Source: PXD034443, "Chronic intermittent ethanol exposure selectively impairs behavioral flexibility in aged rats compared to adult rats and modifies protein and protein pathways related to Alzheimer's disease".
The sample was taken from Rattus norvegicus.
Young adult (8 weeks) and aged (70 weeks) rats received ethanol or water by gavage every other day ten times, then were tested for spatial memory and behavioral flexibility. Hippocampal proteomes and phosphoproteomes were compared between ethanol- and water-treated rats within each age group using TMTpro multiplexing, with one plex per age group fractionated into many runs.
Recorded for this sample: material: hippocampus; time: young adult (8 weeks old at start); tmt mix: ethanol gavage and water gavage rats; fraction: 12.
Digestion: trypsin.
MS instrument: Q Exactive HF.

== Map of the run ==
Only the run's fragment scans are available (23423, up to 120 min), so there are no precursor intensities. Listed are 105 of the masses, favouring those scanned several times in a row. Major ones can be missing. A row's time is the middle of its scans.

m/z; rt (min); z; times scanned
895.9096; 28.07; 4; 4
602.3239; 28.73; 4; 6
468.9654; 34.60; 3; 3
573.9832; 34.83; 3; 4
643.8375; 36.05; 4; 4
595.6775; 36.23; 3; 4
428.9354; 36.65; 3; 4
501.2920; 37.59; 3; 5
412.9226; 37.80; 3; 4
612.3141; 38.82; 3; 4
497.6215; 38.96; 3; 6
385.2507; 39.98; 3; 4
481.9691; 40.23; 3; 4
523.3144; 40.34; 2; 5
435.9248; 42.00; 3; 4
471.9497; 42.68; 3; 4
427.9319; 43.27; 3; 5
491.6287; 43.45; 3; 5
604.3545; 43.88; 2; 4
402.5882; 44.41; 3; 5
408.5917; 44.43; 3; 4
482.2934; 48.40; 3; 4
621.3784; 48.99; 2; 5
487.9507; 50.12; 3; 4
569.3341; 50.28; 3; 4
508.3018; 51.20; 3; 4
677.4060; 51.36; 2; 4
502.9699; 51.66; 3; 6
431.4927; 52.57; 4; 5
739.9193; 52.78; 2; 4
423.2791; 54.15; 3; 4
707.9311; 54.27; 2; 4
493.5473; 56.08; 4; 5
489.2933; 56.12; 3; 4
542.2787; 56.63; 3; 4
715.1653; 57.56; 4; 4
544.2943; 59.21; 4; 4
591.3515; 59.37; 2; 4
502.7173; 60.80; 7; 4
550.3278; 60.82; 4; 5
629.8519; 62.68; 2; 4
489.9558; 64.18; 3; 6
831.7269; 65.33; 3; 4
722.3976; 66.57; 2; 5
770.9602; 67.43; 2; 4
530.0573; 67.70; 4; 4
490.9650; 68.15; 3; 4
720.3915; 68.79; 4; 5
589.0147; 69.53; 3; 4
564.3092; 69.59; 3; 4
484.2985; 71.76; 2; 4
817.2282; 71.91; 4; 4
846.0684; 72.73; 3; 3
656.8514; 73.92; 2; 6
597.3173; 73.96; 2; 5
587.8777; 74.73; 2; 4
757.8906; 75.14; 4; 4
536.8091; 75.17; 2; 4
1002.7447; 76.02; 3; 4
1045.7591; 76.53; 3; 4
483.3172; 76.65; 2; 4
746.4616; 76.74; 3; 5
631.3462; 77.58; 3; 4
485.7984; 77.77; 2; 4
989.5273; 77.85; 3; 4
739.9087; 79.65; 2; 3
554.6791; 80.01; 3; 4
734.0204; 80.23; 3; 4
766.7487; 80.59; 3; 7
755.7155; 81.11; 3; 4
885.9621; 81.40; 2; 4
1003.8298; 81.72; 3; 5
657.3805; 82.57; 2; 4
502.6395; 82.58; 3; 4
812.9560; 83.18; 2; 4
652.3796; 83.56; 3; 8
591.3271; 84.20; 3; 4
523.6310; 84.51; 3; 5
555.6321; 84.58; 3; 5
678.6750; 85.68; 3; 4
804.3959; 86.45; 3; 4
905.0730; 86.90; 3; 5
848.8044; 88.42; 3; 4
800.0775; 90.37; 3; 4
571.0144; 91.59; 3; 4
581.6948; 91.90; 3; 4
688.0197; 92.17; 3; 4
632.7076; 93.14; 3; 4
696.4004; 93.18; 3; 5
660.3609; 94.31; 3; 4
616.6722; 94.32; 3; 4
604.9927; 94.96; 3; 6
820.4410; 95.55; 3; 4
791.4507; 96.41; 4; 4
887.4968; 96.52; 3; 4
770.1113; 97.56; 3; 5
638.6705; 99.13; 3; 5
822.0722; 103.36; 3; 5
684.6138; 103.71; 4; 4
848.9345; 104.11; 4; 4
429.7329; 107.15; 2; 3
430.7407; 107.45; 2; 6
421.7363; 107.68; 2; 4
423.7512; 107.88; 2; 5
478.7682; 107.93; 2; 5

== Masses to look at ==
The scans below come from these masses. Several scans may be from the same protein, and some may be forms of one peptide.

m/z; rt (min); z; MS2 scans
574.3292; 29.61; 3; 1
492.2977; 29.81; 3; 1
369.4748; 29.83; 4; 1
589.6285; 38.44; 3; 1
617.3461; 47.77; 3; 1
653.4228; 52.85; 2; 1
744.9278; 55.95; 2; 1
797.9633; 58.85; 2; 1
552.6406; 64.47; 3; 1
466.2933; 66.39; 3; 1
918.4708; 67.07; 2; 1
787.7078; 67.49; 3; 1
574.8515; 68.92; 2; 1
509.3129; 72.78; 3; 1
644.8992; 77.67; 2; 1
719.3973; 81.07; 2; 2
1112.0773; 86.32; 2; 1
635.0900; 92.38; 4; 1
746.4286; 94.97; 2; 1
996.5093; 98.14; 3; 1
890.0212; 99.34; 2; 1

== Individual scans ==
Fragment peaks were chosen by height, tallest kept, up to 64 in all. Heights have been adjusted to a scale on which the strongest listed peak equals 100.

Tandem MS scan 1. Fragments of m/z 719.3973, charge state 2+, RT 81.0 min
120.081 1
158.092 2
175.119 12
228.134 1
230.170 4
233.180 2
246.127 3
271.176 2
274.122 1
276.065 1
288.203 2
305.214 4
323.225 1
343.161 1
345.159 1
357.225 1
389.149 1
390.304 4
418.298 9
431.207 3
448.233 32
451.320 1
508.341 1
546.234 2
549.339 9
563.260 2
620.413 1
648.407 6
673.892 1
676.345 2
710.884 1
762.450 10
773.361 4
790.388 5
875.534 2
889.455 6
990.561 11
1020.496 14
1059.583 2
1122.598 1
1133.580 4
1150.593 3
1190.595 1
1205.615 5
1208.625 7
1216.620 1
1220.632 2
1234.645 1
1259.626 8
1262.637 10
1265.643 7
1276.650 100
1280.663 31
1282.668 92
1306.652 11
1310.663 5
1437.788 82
Fragment assignments:
158.092: y1-NH3
175.119: y1
271.176: y2-NH3
288.203: y2
305.214: whole tag
343.161: int. NLD
345.159: int. MVN
389.149: int. LDC(+57.02)
390.304: a1
418.298: b1
431.207: y3-NH3
448.233: y3
546.234: y4-NH3
549.339: b2
563.260: y4
620.413: a3
648.407: b3
676.345: y5
710.884: precursor-NH3^2
762.450: b4
773.361: y6-NH3
790.388: y6
875.534: b5
889.455: y7
990.561: b6
1020.496: y8
1122.598: a7
1150.593: b7
1437.788: precursor
Call: (+304.21)-LMVNLDC(+57.02)IR (99%)

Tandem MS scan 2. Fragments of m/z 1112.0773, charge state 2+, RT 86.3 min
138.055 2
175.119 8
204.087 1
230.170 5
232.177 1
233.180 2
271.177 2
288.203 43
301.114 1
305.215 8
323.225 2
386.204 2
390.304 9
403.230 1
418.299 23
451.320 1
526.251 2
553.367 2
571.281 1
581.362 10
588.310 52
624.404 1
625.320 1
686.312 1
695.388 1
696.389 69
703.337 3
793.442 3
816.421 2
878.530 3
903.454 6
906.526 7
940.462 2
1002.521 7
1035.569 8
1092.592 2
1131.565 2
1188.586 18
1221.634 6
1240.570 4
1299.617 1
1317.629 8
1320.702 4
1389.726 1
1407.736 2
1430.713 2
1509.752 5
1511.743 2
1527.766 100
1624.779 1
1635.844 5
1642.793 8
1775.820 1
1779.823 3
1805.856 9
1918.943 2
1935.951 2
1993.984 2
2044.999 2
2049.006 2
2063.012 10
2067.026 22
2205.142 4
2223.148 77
Fragment assignments:
175.119: y1
271.177: y2-NH3
288.203: y2
301.114: int. DGQ
305.215: whole tag
386.204: y3-NH3
390.304: a1
403.230: y3
418.299: b1
526.251: int. PIEGE
553.367: a2
571.281: y5-NH3
581.362: b2
588.310: y5
625.320: int. PIEGEV
686.312: y6-NH3
696.389: b3
703.337: y6
793.442: b4
816.421: y7
878.530: a5
903.454: y8
906.526: b5
1002.521: y9
1035.569: b6
1092.592: b7
1131.565: y10
1188.586: y11
1221.634: b8
1299.617: y12-H2O
1317.629: y12
1320.702: b9
1389.726: b10-H2O
1407.736: b10
1430.713: y13
1509.752: y14-H2O
1527.766: y14
1624.779: y15-H2O
1635.844: b12
1642.793: y15
1805.856: y16
1935.951: b15
2223.148: precursor
Call: (+304.21)-LYDPIEGEVSIDGQDIR (99%)

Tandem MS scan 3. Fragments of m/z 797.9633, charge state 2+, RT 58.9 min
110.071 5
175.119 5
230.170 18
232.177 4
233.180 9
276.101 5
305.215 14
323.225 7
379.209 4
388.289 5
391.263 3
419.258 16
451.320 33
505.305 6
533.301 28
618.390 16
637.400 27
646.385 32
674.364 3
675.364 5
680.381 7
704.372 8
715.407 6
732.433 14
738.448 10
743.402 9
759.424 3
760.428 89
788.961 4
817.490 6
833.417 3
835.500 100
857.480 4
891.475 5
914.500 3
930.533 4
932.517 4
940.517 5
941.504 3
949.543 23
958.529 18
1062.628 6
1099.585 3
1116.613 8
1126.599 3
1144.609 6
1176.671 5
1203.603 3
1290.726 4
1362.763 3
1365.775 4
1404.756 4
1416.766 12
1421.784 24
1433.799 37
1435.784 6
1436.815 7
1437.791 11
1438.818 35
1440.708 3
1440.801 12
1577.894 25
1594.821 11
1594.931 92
Fragment assignments:
305.215: whole tag
391.263: a1
419.258: b1
451.320: y1
505.305: a2
533.301: b2
618.390: a3
637.400: y2
646.385: b3
732.433: a4
738.448: y3
743.402: b4-NH3
760.428: b4
788.961: precursor-H2O^2
817.490: y4-H2O
835.500: y4
857.480: b5
930.533: a6
932.517: y5-NH3
940.517: b6-H2O
941.504: b6-NH3
949.543: y5
958.529: b6
1062.628: y6
1116.613: a7
1126.599: b7-H2O
1144.609: b7
1176.671: y7
1594.931: precursor
Call: (+304.21)-NNLNPTWK(+304.21) (99%)
Another precursor seems to contribute: (+304.21)-SLQEEPVEGFR (2+, m/z 797.92): y1 175.119, y3 379.209, y6 704.372, y7 833.417, b5 891.475, y10 1203.603

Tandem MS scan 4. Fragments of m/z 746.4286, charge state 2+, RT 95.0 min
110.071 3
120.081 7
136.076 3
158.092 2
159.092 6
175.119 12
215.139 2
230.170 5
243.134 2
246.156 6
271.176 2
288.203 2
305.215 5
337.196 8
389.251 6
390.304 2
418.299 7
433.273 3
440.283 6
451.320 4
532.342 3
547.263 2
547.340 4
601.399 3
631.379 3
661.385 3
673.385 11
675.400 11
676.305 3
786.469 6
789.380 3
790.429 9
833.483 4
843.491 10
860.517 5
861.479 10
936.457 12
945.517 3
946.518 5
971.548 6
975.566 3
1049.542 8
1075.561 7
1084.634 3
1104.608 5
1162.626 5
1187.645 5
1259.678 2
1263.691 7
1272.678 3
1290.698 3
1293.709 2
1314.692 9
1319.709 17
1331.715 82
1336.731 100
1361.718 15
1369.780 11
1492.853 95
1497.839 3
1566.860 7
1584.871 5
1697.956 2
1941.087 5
Fragment assignments:
158.092: y1-NH3
159.092: Imm-W
175.119: y1
271.176: y2-NH3
288.203: y2
305.215: whole tag
389.251: y3
390.304: a1
418.299: b1
547.340: b2
631.379: y5
675.400: b3
833.483: a4
861.479: b4
945.517: y7
Call: (+304.21)-LEQWLETLR (90%)

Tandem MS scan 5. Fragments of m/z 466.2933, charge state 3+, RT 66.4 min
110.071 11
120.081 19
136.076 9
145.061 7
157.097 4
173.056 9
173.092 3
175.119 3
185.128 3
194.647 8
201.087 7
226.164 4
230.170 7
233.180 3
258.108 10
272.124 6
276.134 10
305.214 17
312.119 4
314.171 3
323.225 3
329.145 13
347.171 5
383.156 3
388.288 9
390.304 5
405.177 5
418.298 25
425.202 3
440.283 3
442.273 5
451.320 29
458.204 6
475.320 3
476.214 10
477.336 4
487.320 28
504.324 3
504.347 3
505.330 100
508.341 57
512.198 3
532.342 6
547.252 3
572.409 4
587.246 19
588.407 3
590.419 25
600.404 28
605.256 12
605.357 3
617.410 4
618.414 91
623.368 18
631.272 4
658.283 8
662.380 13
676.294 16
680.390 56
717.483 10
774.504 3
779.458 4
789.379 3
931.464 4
Fragment assignments:
145.061: int. GD-CO
157.097: int. VG
173.056: int. GD
226.164: y1^2
272.124: int. VGD
305.214: whole tag
329.145: int. VGDG
390.304: a1
418.298: b1
451.320: y1
477.336: a2
487.320: b2-H2O
505.330: b2
508.341: y2
590.419: a3
600.404: b3-H2O
605.357: y3-H2O
618.414: b3
623.368: y3
662.380: y4-H2O
680.390: y4
717.483: b4
774.504: b5
779.458: y5
Call: (+304.21)-LSIVGDGK(+304.21) (99%)

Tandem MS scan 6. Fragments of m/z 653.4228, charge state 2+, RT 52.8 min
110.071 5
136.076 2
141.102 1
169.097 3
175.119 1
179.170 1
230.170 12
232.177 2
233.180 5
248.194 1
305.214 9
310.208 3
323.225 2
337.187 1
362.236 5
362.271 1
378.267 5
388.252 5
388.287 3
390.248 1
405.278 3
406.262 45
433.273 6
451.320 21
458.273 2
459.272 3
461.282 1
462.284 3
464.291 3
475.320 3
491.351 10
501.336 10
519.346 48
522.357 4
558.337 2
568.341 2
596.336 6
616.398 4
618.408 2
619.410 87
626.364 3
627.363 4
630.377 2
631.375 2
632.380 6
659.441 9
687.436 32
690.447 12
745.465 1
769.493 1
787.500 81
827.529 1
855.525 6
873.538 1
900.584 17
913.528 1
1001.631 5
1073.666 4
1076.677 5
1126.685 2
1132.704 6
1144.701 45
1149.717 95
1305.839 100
Fragment assignments:
141.102: int. PA-CO
169.097: int. PA
305.214: whole tag
337.187: int. PAPA
378.267: a1
406.262: b1
451.320: y1
491.351: a2
501.336: b2-H2O
519.346: b2
522.357: y2
616.398: b3
619.410: y3
659.441: a4
687.436: b4
690.447: y4
787.500: y5
827.529: a6
855.525: b6
900.584: y6
1305.839: precursor
Call: (+304.21)-TLPAPAK(+304.21) (99%)

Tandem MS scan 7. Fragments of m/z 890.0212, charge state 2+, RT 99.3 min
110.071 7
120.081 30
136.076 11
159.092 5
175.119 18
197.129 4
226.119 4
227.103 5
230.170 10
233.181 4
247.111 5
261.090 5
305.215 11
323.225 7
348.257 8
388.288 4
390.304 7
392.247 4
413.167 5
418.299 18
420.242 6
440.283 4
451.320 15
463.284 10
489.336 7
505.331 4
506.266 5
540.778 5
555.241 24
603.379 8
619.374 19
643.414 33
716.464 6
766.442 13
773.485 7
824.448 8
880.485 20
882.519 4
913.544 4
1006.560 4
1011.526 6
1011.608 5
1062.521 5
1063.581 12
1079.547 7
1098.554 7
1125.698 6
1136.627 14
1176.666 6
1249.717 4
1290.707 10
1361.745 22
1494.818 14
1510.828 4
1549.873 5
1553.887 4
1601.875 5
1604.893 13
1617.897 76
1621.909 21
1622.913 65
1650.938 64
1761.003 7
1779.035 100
Fragment assignments:
120.081: Imm-F
175.119: y1
305.215: whole tag
390.304: a1
418.299: b1
489.336: b2
603.379: b3
643.414: y5
716.464: b4
773.485: b5
1006.560: y8
1063.581: y9
1136.627: b8
1176.666: y10
1249.717: b9
1290.707: y11
1361.745: y12
1779.035: precursor
Call: (+304.21)-LANLGFTDILLER (99%)

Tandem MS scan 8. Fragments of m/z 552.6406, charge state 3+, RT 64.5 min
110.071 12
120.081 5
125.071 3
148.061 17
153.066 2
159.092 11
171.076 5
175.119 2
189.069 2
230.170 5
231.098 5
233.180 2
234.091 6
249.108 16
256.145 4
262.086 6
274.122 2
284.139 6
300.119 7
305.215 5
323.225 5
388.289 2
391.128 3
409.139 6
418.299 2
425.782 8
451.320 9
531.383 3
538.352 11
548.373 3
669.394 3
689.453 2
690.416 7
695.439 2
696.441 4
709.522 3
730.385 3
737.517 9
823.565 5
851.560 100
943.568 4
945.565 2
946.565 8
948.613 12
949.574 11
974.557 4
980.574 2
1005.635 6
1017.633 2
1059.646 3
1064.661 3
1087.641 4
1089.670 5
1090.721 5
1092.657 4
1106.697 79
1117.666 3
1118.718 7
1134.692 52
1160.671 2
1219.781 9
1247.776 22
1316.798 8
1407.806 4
Fragment assignments:
148.061: y1
159.092: Imm-W
231.098: y2-H2O
234.091: int. C(+57.02)T-CO
249.108: y2
256.145: int. PW-CO
262.086: int. C(+57.02)T
274.122: int. LC(+57.02)
284.139: int. PW
305.215: whole tag
391.128: y3-H2O
409.139: y3
709.522: a1
737.517: b1
823.565: a2
851.560: b2
948.613: b3
1106.697: a4
1117.666: b4-NH3
1134.692: b4
1219.781: a5
1247.776: b5
1407.806: b6
Call: (+304.21)-K(+304.21)NPWLC(+57.02)TE (99%)

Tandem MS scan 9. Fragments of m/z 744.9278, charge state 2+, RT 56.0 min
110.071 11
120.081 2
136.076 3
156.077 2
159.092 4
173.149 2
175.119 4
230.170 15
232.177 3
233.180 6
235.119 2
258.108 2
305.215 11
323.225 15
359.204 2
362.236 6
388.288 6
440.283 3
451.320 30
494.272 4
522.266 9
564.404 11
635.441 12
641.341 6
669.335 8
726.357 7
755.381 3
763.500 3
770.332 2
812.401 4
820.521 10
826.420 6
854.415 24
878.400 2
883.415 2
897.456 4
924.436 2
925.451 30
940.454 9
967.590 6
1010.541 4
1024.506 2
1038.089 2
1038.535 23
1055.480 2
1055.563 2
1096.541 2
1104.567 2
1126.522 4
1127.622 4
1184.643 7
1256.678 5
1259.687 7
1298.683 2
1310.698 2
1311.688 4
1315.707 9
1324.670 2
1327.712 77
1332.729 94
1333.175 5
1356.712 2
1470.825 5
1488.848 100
Fragment assignments:
120.081: Imm-F
305.215: whole tag
362.236: b1
451.320: y1
494.272: a2
522.266: b2
564.404: y2
635.441: y3
641.341: a3
669.335: b3
726.357: b4
763.500: y4
820.521: y5
826.420: a5
854.415: b5
897.456: a6
925.451: b6
967.590: y6
1010.541: a7
1038.535: b7
1127.622: y7
1488.848: precursor
Call: (+304.21)-GC(+57.02)FGQAIK(+304.21) (99%)

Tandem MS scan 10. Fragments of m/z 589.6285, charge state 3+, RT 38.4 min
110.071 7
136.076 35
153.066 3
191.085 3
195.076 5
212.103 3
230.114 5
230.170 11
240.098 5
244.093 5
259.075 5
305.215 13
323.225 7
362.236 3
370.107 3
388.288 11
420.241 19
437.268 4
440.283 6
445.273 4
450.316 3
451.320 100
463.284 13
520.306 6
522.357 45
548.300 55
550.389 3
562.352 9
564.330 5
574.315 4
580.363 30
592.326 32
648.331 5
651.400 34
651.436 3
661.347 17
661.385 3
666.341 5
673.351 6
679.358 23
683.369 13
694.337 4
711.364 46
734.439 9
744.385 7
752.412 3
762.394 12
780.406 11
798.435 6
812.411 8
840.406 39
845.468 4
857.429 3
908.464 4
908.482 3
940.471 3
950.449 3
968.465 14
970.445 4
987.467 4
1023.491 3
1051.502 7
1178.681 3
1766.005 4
Fragment assignments:
305.215: whole tag
362.236: b1
445.273: b2-H2O
451.320: y1
463.284: b2
522.357: y2
564.330: a3
574.315: b3-H2O
592.326: b3
661.347: b4-H2O
673.351: y3
679.358: b4
744.385: y4
752.412: a5
762.394: b5-H2O
780.406: b5
908.464: b6
970.445: y6-NH3
987.467: y6
1023.491: b7
Call: (+304.21)-GTESTQDAC(+47.98)AK(+304.21) (90%)

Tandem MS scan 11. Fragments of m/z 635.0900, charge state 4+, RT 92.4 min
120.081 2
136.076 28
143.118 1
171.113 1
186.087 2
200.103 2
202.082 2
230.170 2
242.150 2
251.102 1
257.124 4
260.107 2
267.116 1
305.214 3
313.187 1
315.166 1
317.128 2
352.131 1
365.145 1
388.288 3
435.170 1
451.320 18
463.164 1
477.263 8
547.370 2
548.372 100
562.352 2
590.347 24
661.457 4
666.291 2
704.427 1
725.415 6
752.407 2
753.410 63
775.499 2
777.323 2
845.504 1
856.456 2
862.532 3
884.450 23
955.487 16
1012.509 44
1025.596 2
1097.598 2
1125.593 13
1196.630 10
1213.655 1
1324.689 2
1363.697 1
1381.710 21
Fragment assignments:
136.076: Imm-Y
143.118: int. GL-CO
171.113: int. GL
186.087: int. QG
200.103: int. AQ
202.082: int. SN
242.150: int. AGL
251.102: int. YS
257.124: int. AQG
260.107: int. MAG
305.214: whole tag
313.187: int. LAQ
315.166: int. SNL
317.128: int. QGM
352.131: int. GMY
365.145: int. YSN
451.320: y1
477.263: b2
548.372: y2
562.352: a3
590.347: b3
661.457: y3
725.415: a4
753.410: b4
775.499: y4
845.504: y5-NH3
856.456: a5
862.532: y5
884.450: b5
955.487: b6
1012.509: b7
1025.596: y6
1097.598: a8
1125.593: b8
1196.630: b9
1213.655: y8
1324.689: b10
1363.697: b11-H2O
1381.710: b11
Call: (+304.21)-GDLYMAGLAQGMYSNLPK(+304.21) (99%)

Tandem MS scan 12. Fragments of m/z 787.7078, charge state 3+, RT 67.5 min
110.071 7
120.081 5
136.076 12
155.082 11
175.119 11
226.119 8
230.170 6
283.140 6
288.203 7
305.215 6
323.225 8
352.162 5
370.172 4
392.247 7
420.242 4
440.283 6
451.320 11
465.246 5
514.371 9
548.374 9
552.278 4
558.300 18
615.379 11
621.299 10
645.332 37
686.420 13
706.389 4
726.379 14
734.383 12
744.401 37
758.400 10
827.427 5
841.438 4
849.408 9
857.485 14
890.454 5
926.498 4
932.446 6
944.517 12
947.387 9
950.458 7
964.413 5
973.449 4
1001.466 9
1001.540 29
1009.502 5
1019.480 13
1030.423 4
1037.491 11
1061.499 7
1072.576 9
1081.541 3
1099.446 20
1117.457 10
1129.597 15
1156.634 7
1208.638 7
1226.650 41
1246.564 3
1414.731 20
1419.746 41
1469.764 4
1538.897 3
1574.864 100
Fragment assignments:
155.082: int. PG
175.119: y1
226.119: int. PGA
283.140: int. PGAG
305.215: whole tag
370.172: int. PGAGS
392.247: b1
420.242: y8-H2O^2
552.278: b2
558.300: y5
621.299: b3-H3PO4
645.332: y6
734.383: b4-H3PO4
744.401: y7
849.408: b5-H3PO4
857.485: y8
926.498: y9-H2O
944.517: y9
947.387: b5
950.458: b6-H3PO4
1001.540: y10
1030.423: b6-H2O
1037.491: b7-H3PO4
1072.576: y11
1117.457: b7-H2O
1129.597: y12
1208.638: y13-H2O
1226.650: y13
1414.731: y15
Call: (+304.21)-SC(+57.02)S(+79.97)IDTSPGAGSLVSPASQR (98%)

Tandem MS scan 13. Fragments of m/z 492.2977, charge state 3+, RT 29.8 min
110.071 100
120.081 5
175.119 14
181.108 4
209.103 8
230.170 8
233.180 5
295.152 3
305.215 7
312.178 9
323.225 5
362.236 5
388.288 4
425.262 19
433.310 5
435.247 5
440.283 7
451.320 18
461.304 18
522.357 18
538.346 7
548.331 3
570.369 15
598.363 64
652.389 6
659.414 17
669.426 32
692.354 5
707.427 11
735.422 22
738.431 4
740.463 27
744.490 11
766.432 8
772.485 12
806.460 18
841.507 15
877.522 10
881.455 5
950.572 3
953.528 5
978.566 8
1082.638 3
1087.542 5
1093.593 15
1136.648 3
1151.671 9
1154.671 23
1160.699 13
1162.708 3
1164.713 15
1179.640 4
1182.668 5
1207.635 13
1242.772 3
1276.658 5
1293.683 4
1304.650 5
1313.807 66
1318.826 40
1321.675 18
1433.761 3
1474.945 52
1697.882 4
Fragment assignments:
110.071: Imm-H
120.081: Imm-F
181.108: int. HA-CO
209.103: int. HA
305.215: whole tag
362.236: b1
433.310: a2
451.320: y1
461.304: b2
522.357: y2
570.369: a3
598.363: b3
669.426: y3
707.427: a4
735.422: b4
740.463: y4
806.460: b5
877.522: y5
953.528: b6
Call: (+304.21)-GVHHAFAK(+304.21) (99%)

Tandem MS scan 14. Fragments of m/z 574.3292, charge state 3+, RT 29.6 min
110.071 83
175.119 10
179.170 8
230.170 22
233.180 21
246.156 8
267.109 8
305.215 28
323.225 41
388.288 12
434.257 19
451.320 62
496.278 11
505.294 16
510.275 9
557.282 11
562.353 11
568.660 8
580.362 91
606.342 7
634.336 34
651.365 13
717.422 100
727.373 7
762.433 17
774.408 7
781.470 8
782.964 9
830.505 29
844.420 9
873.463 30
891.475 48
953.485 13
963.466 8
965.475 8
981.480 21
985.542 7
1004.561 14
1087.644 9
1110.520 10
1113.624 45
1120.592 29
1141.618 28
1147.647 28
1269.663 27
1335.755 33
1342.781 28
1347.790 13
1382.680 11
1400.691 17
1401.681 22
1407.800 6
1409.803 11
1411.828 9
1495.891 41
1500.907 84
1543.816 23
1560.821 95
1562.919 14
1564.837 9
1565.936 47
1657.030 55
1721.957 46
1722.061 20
Fragment assignments:
110.071: Imm-H
305.215: whole tag
451.320: y1
562.353: y2-H2O
568.660: precursor-NH3^3
580.362: y2
717.422: y3
762.433: b4
830.505: y4
873.463: b5-H2O
891.475: b5
1004.561: b6
1113.624: a7
1141.618: b7
Call: EAEK(+304.21)ELHEK(+304.21) (99%)

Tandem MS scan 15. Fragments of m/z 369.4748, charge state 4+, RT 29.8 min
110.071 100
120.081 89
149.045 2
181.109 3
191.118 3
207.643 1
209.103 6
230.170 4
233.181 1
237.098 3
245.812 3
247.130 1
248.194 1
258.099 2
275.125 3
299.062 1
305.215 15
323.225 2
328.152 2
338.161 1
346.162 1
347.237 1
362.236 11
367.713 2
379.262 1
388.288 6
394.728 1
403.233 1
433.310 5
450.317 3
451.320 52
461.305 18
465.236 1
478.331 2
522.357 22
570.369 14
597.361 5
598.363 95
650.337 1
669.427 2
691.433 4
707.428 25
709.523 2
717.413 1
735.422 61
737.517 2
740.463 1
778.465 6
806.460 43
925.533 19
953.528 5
Same neutral mass as scan 13, at another charge and at about the same time. Recurring here: that scan's b3, b4, b5, b6, y1, y2, y3 and y4.
Fragment assignments:
110.071: Imm-H
120.081: Imm-F
181.109: int. HA-CO
209.103: int. HA
245.812: b4^3
247.130: int. HH-CO
275.125: int. HH
305.215: whole tag
346.162: int. HHA
362.236: b1
394.728: b5-H2O^2
433.310: a2
451.320: y1
461.305: b2
522.357: y2
570.369: a3
598.363: b3
669.427: y3
707.428: a4
717.413: b4-H2O
735.422: b4
740.463: y4
778.465: a5
806.460: b5
925.533: a6
953.528: b6
Call: (+304.21)-GVHHAFAK(+304.21) (99%)

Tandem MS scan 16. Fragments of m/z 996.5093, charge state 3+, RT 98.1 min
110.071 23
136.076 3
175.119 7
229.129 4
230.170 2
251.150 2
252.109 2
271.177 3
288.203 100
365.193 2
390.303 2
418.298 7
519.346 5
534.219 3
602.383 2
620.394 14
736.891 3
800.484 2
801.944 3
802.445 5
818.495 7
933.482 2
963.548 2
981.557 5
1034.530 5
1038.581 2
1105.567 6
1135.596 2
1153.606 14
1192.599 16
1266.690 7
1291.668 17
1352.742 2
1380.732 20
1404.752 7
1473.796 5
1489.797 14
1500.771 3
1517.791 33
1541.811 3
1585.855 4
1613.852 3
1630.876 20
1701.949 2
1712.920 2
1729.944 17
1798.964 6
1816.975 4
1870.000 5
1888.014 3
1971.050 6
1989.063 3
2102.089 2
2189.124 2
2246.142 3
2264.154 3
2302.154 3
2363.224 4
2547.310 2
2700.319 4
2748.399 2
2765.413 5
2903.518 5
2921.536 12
Fragment assignments: -
Call: unknown

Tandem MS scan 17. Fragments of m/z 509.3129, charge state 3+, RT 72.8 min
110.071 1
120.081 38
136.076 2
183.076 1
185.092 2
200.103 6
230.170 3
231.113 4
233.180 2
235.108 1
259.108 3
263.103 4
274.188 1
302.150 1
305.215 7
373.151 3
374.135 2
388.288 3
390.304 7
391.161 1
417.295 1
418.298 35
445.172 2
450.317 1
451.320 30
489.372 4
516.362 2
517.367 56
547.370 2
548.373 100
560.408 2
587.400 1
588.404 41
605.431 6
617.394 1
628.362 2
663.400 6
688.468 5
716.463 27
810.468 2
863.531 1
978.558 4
Fragment assignments:
120.081: Imm-F
200.103: int. AQ
235.108: int. FD-CO
263.103: int. FD
305.215: whole tag
390.304: a1
391.161: int. QFD
418.298: b1
451.320: y1
489.372: a2
517.367: b2
548.373: y2
560.408: a3
588.404: b3
663.400: y3
688.468: a4
716.463: b4
810.468: y4
863.531: b5
978.558: b6
Call: (+304.21)-LVAQFDPK(+304.21) (99%)

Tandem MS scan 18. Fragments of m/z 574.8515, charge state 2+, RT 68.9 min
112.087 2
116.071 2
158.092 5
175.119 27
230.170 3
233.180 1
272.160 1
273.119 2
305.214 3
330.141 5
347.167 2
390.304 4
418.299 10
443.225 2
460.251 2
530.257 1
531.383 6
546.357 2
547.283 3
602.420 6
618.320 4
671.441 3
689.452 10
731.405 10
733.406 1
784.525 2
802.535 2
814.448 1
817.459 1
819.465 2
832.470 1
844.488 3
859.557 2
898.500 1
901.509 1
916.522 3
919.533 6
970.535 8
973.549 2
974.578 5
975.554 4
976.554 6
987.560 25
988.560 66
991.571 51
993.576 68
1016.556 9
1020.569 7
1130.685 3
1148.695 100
Fragment assignments:
112.087: Imm-R-NH3
158.092: y1-NH3
175.119: y1
272.160: int. LAS
273.119: y2-NH3
305.214: whole tag
330.141: y3-NH3
347.167: y3
390.304: a1
418.299: b1
443.225: y4-NH3
460.251: y4
530.257: y5-NH3
531.383: b2
547.283: y5
602.420: b3
618.320: y6
671.441: b4-H2O
689.452: b4
731.405: y7
784.525: b5-H2O
802.535: b5
859.557: b6
974.578: b7
1148.695: precursor
Call: (+304.21)-ILASLGDR (99%)

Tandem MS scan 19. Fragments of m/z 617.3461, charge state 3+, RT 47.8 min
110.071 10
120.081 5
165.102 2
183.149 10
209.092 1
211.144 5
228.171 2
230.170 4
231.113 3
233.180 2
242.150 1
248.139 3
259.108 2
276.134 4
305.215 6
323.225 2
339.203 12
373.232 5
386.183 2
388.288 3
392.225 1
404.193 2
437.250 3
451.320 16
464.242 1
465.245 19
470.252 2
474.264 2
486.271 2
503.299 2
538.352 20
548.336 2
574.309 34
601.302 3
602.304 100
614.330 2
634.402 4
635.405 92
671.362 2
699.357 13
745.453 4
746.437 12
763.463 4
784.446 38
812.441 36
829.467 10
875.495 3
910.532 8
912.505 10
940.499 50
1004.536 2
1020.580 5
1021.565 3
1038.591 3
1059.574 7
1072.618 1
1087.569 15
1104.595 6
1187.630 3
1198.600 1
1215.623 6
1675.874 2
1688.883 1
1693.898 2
Fragment assignments:
110.071: Imm-H
120.081: Imm-F
183.149: int. PL-CO
211.144: int. PL
242.150: int. LQ
248.139: int. QF-CO
276.134: int. QF
305.215: whole tag
339.203: int. PLQ
373.232: y4-H2O^2
404.193: int. QFQ
437.250: a1
451.320: y1
465.245: b1
486.271: int. PLQF
538.352: y2
574.309: a2
602.304: b2
614.330: int. PLQFQ
635.405: y3
671.362: a3
699.357: b3
745.453: y4-H2O
746.437: y4-NH3
763.463: y4
784.446: a4
812.441: b4
910.532: y5
912.505: a5
940.499: b5
1020.580: y6-H2O
1021.565: y6-NH3
1038.591: y6
1059.574: a6
1087.569: b6
1187.630: a7
1198.600: b7-NH3
1215.623: b7
Call: (+304.21)-C(+57.02)HPLQFQPSK(+304.21) (99%)

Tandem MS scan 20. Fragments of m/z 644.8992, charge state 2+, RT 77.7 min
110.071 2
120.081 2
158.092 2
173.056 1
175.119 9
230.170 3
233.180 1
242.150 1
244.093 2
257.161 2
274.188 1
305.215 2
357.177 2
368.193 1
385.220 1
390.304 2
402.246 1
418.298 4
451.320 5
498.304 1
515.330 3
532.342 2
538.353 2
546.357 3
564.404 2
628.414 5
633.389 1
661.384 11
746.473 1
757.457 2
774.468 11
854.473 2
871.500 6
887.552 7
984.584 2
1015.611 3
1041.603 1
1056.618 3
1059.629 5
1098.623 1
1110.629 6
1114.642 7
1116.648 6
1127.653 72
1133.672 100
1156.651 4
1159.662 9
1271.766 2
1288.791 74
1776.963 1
Fragment assignments:
158.092: y1-NH3
175.119: y1
257.161: y2-NH3
274.188: y2
305.215: whole tag
385.220: y3-NH3
390.304: a1
402.246: y3
418.298: b1
498.304: y4-NH3
515.330: y4
532.342: b2
628.414: y5
633.389: a3
661.384: b3
746.473: a4
757.457: y6
774.468: b4
854.473: y7-NH3
871.500: y7
887.552: b5
1015.611: b6
1288.791: precursor
Call: (+304.21)-LNEILQVR (99%)

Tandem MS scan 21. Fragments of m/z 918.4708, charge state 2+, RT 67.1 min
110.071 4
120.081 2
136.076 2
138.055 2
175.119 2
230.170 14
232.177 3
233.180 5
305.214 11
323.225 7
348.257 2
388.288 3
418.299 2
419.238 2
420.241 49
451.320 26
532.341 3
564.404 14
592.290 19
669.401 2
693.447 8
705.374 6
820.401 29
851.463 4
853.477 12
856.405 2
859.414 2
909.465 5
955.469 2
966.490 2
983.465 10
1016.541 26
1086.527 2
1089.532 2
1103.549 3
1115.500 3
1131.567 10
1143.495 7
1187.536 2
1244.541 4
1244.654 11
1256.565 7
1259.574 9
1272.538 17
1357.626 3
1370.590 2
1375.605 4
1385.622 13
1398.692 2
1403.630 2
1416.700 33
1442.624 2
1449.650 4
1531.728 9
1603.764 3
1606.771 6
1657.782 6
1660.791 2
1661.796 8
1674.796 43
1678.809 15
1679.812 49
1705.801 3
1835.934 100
Fragment assignments:
136.076: Imm-Y
305.214: whole tag
420.241: b1
451.320: y1
564.404: y2
592.290: b3
693.447: y3
705.374: b4
820.401: b5
853.477: y4
909.465: precursor-H2O^2
955.469: a6
983.465: b6
1016.541: y5
1115.500: a7
1131.567: y6
1143.495: b7
1244.541: a8
1244.654: y7
1272.538: b8
1357.626: a9
1385.622: b9
1398.692: y9-H2O
1416.700: y9
1835.934: precursor
Call: (+304.21)-N(+0.98)GDIDYC(+57.02)ELK(+304.21) (99%)

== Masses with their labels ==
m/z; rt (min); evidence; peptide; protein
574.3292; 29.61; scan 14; EAEK(+304.21)ELHEK(+304.21); Septin11
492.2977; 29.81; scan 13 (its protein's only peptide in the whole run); (+304.21)-GVHHAFAK(+304.21); Slc25a27 (rests on one peptide)
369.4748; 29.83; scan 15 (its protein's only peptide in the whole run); (+304.21)-GVHHAFAK(+304.21); Slc25a27 (rests on one peptide)
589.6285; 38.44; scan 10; (+304.21)-GTESTQDAC(+47.98)AK(+304.21); Anks1b
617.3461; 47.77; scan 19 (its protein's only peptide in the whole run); (+304.21)-C(+57.02)HPLQFQPSK(+304.21); Ate1 (rests on one peptide)
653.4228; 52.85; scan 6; (+304.21)-TLPAPAK(+304.21); Cpne1
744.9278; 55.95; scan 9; (+304.21)-GC(+57.02)FGQAIK(+304.21); Limk1
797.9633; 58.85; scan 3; (+304.21)-NNLNPTWK(+304.21); Cpne1
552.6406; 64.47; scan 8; (+304.21)-K(+304.21)NPWLC(+57.02)TE; Septin11
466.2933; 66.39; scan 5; (+304.21)-LSIVGDGK(+304.21); Gria3
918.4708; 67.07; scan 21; (+304.21)-N(+0.98)GDIDYC(+57.02)ELK(+304.21); Nrxn3
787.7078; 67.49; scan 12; (+304.21)-SC(+57.02)S(+79.97)IDTSPGAGSLVSPASQR; Limk1
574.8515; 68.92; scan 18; (+304.21)-ILASLGDR; Anks1b
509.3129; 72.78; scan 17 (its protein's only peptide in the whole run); (+304.21)-LVAQFDPK(+304.21); Hars2 (rests on one peptide)
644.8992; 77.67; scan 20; (+304.21)-LNEILQVR; Eif3c
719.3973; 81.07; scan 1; (+304.21)-LMVNLDC(+57.02)IR; Nrxn3
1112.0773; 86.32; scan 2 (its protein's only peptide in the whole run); (+304.21)-LYDPIEGEVSIDGQDIR; Abcb1 (rests on one peptide)
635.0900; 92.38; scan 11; (+304.21)-GDLYMAGLAQGMYSNLPK(+304.21); Nrxn3
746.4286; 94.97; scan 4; (+304.21)-LEQWLETLR; Limk1
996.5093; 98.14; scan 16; unassigned; -
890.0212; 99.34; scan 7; (+304.21)-LANLGFTDILLER; Gria3

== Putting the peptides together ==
- Scans 1, 11 and 21: 3 peptides of Neurexin-3 (Nrxn3, Q07310). These scans cover residues 749-757, 855-864 and 994-1011 of its 1578 residues.
- Scans 3 and 6: 2 peptides of Copine-1 (Cpne1, D4A1R8). These scans cover residues 182-189 and 522-528 of its 536 residues.
- Scans 4, 9 and 12: 3 peptides of LIM domain kinase 1 (Limk1, A6J0H7). These scans cover residues 296-315, 348-355 and 600-608 of its 647 residues.
- Scans 5 and 7: 2 peptides of Glutamate receptor 3 (Gria3, P19492). These scans cover residues 241-253 and 466-473 of its 888 residues.
- Scans 8 and 14: 2 peptides of Septin-11 (Septin11, B3GNI6). These scans cover residues 358-366 and 424-431 of its 431 residues.
- Scans 10 and 18: 2 peptides of Ankyrin repeat and sterile alpha motif domain-containing protein 1B (Anks1b, P0C6S7). These scans cover residues 939-946 and 1077-1087 of its 1260 residues.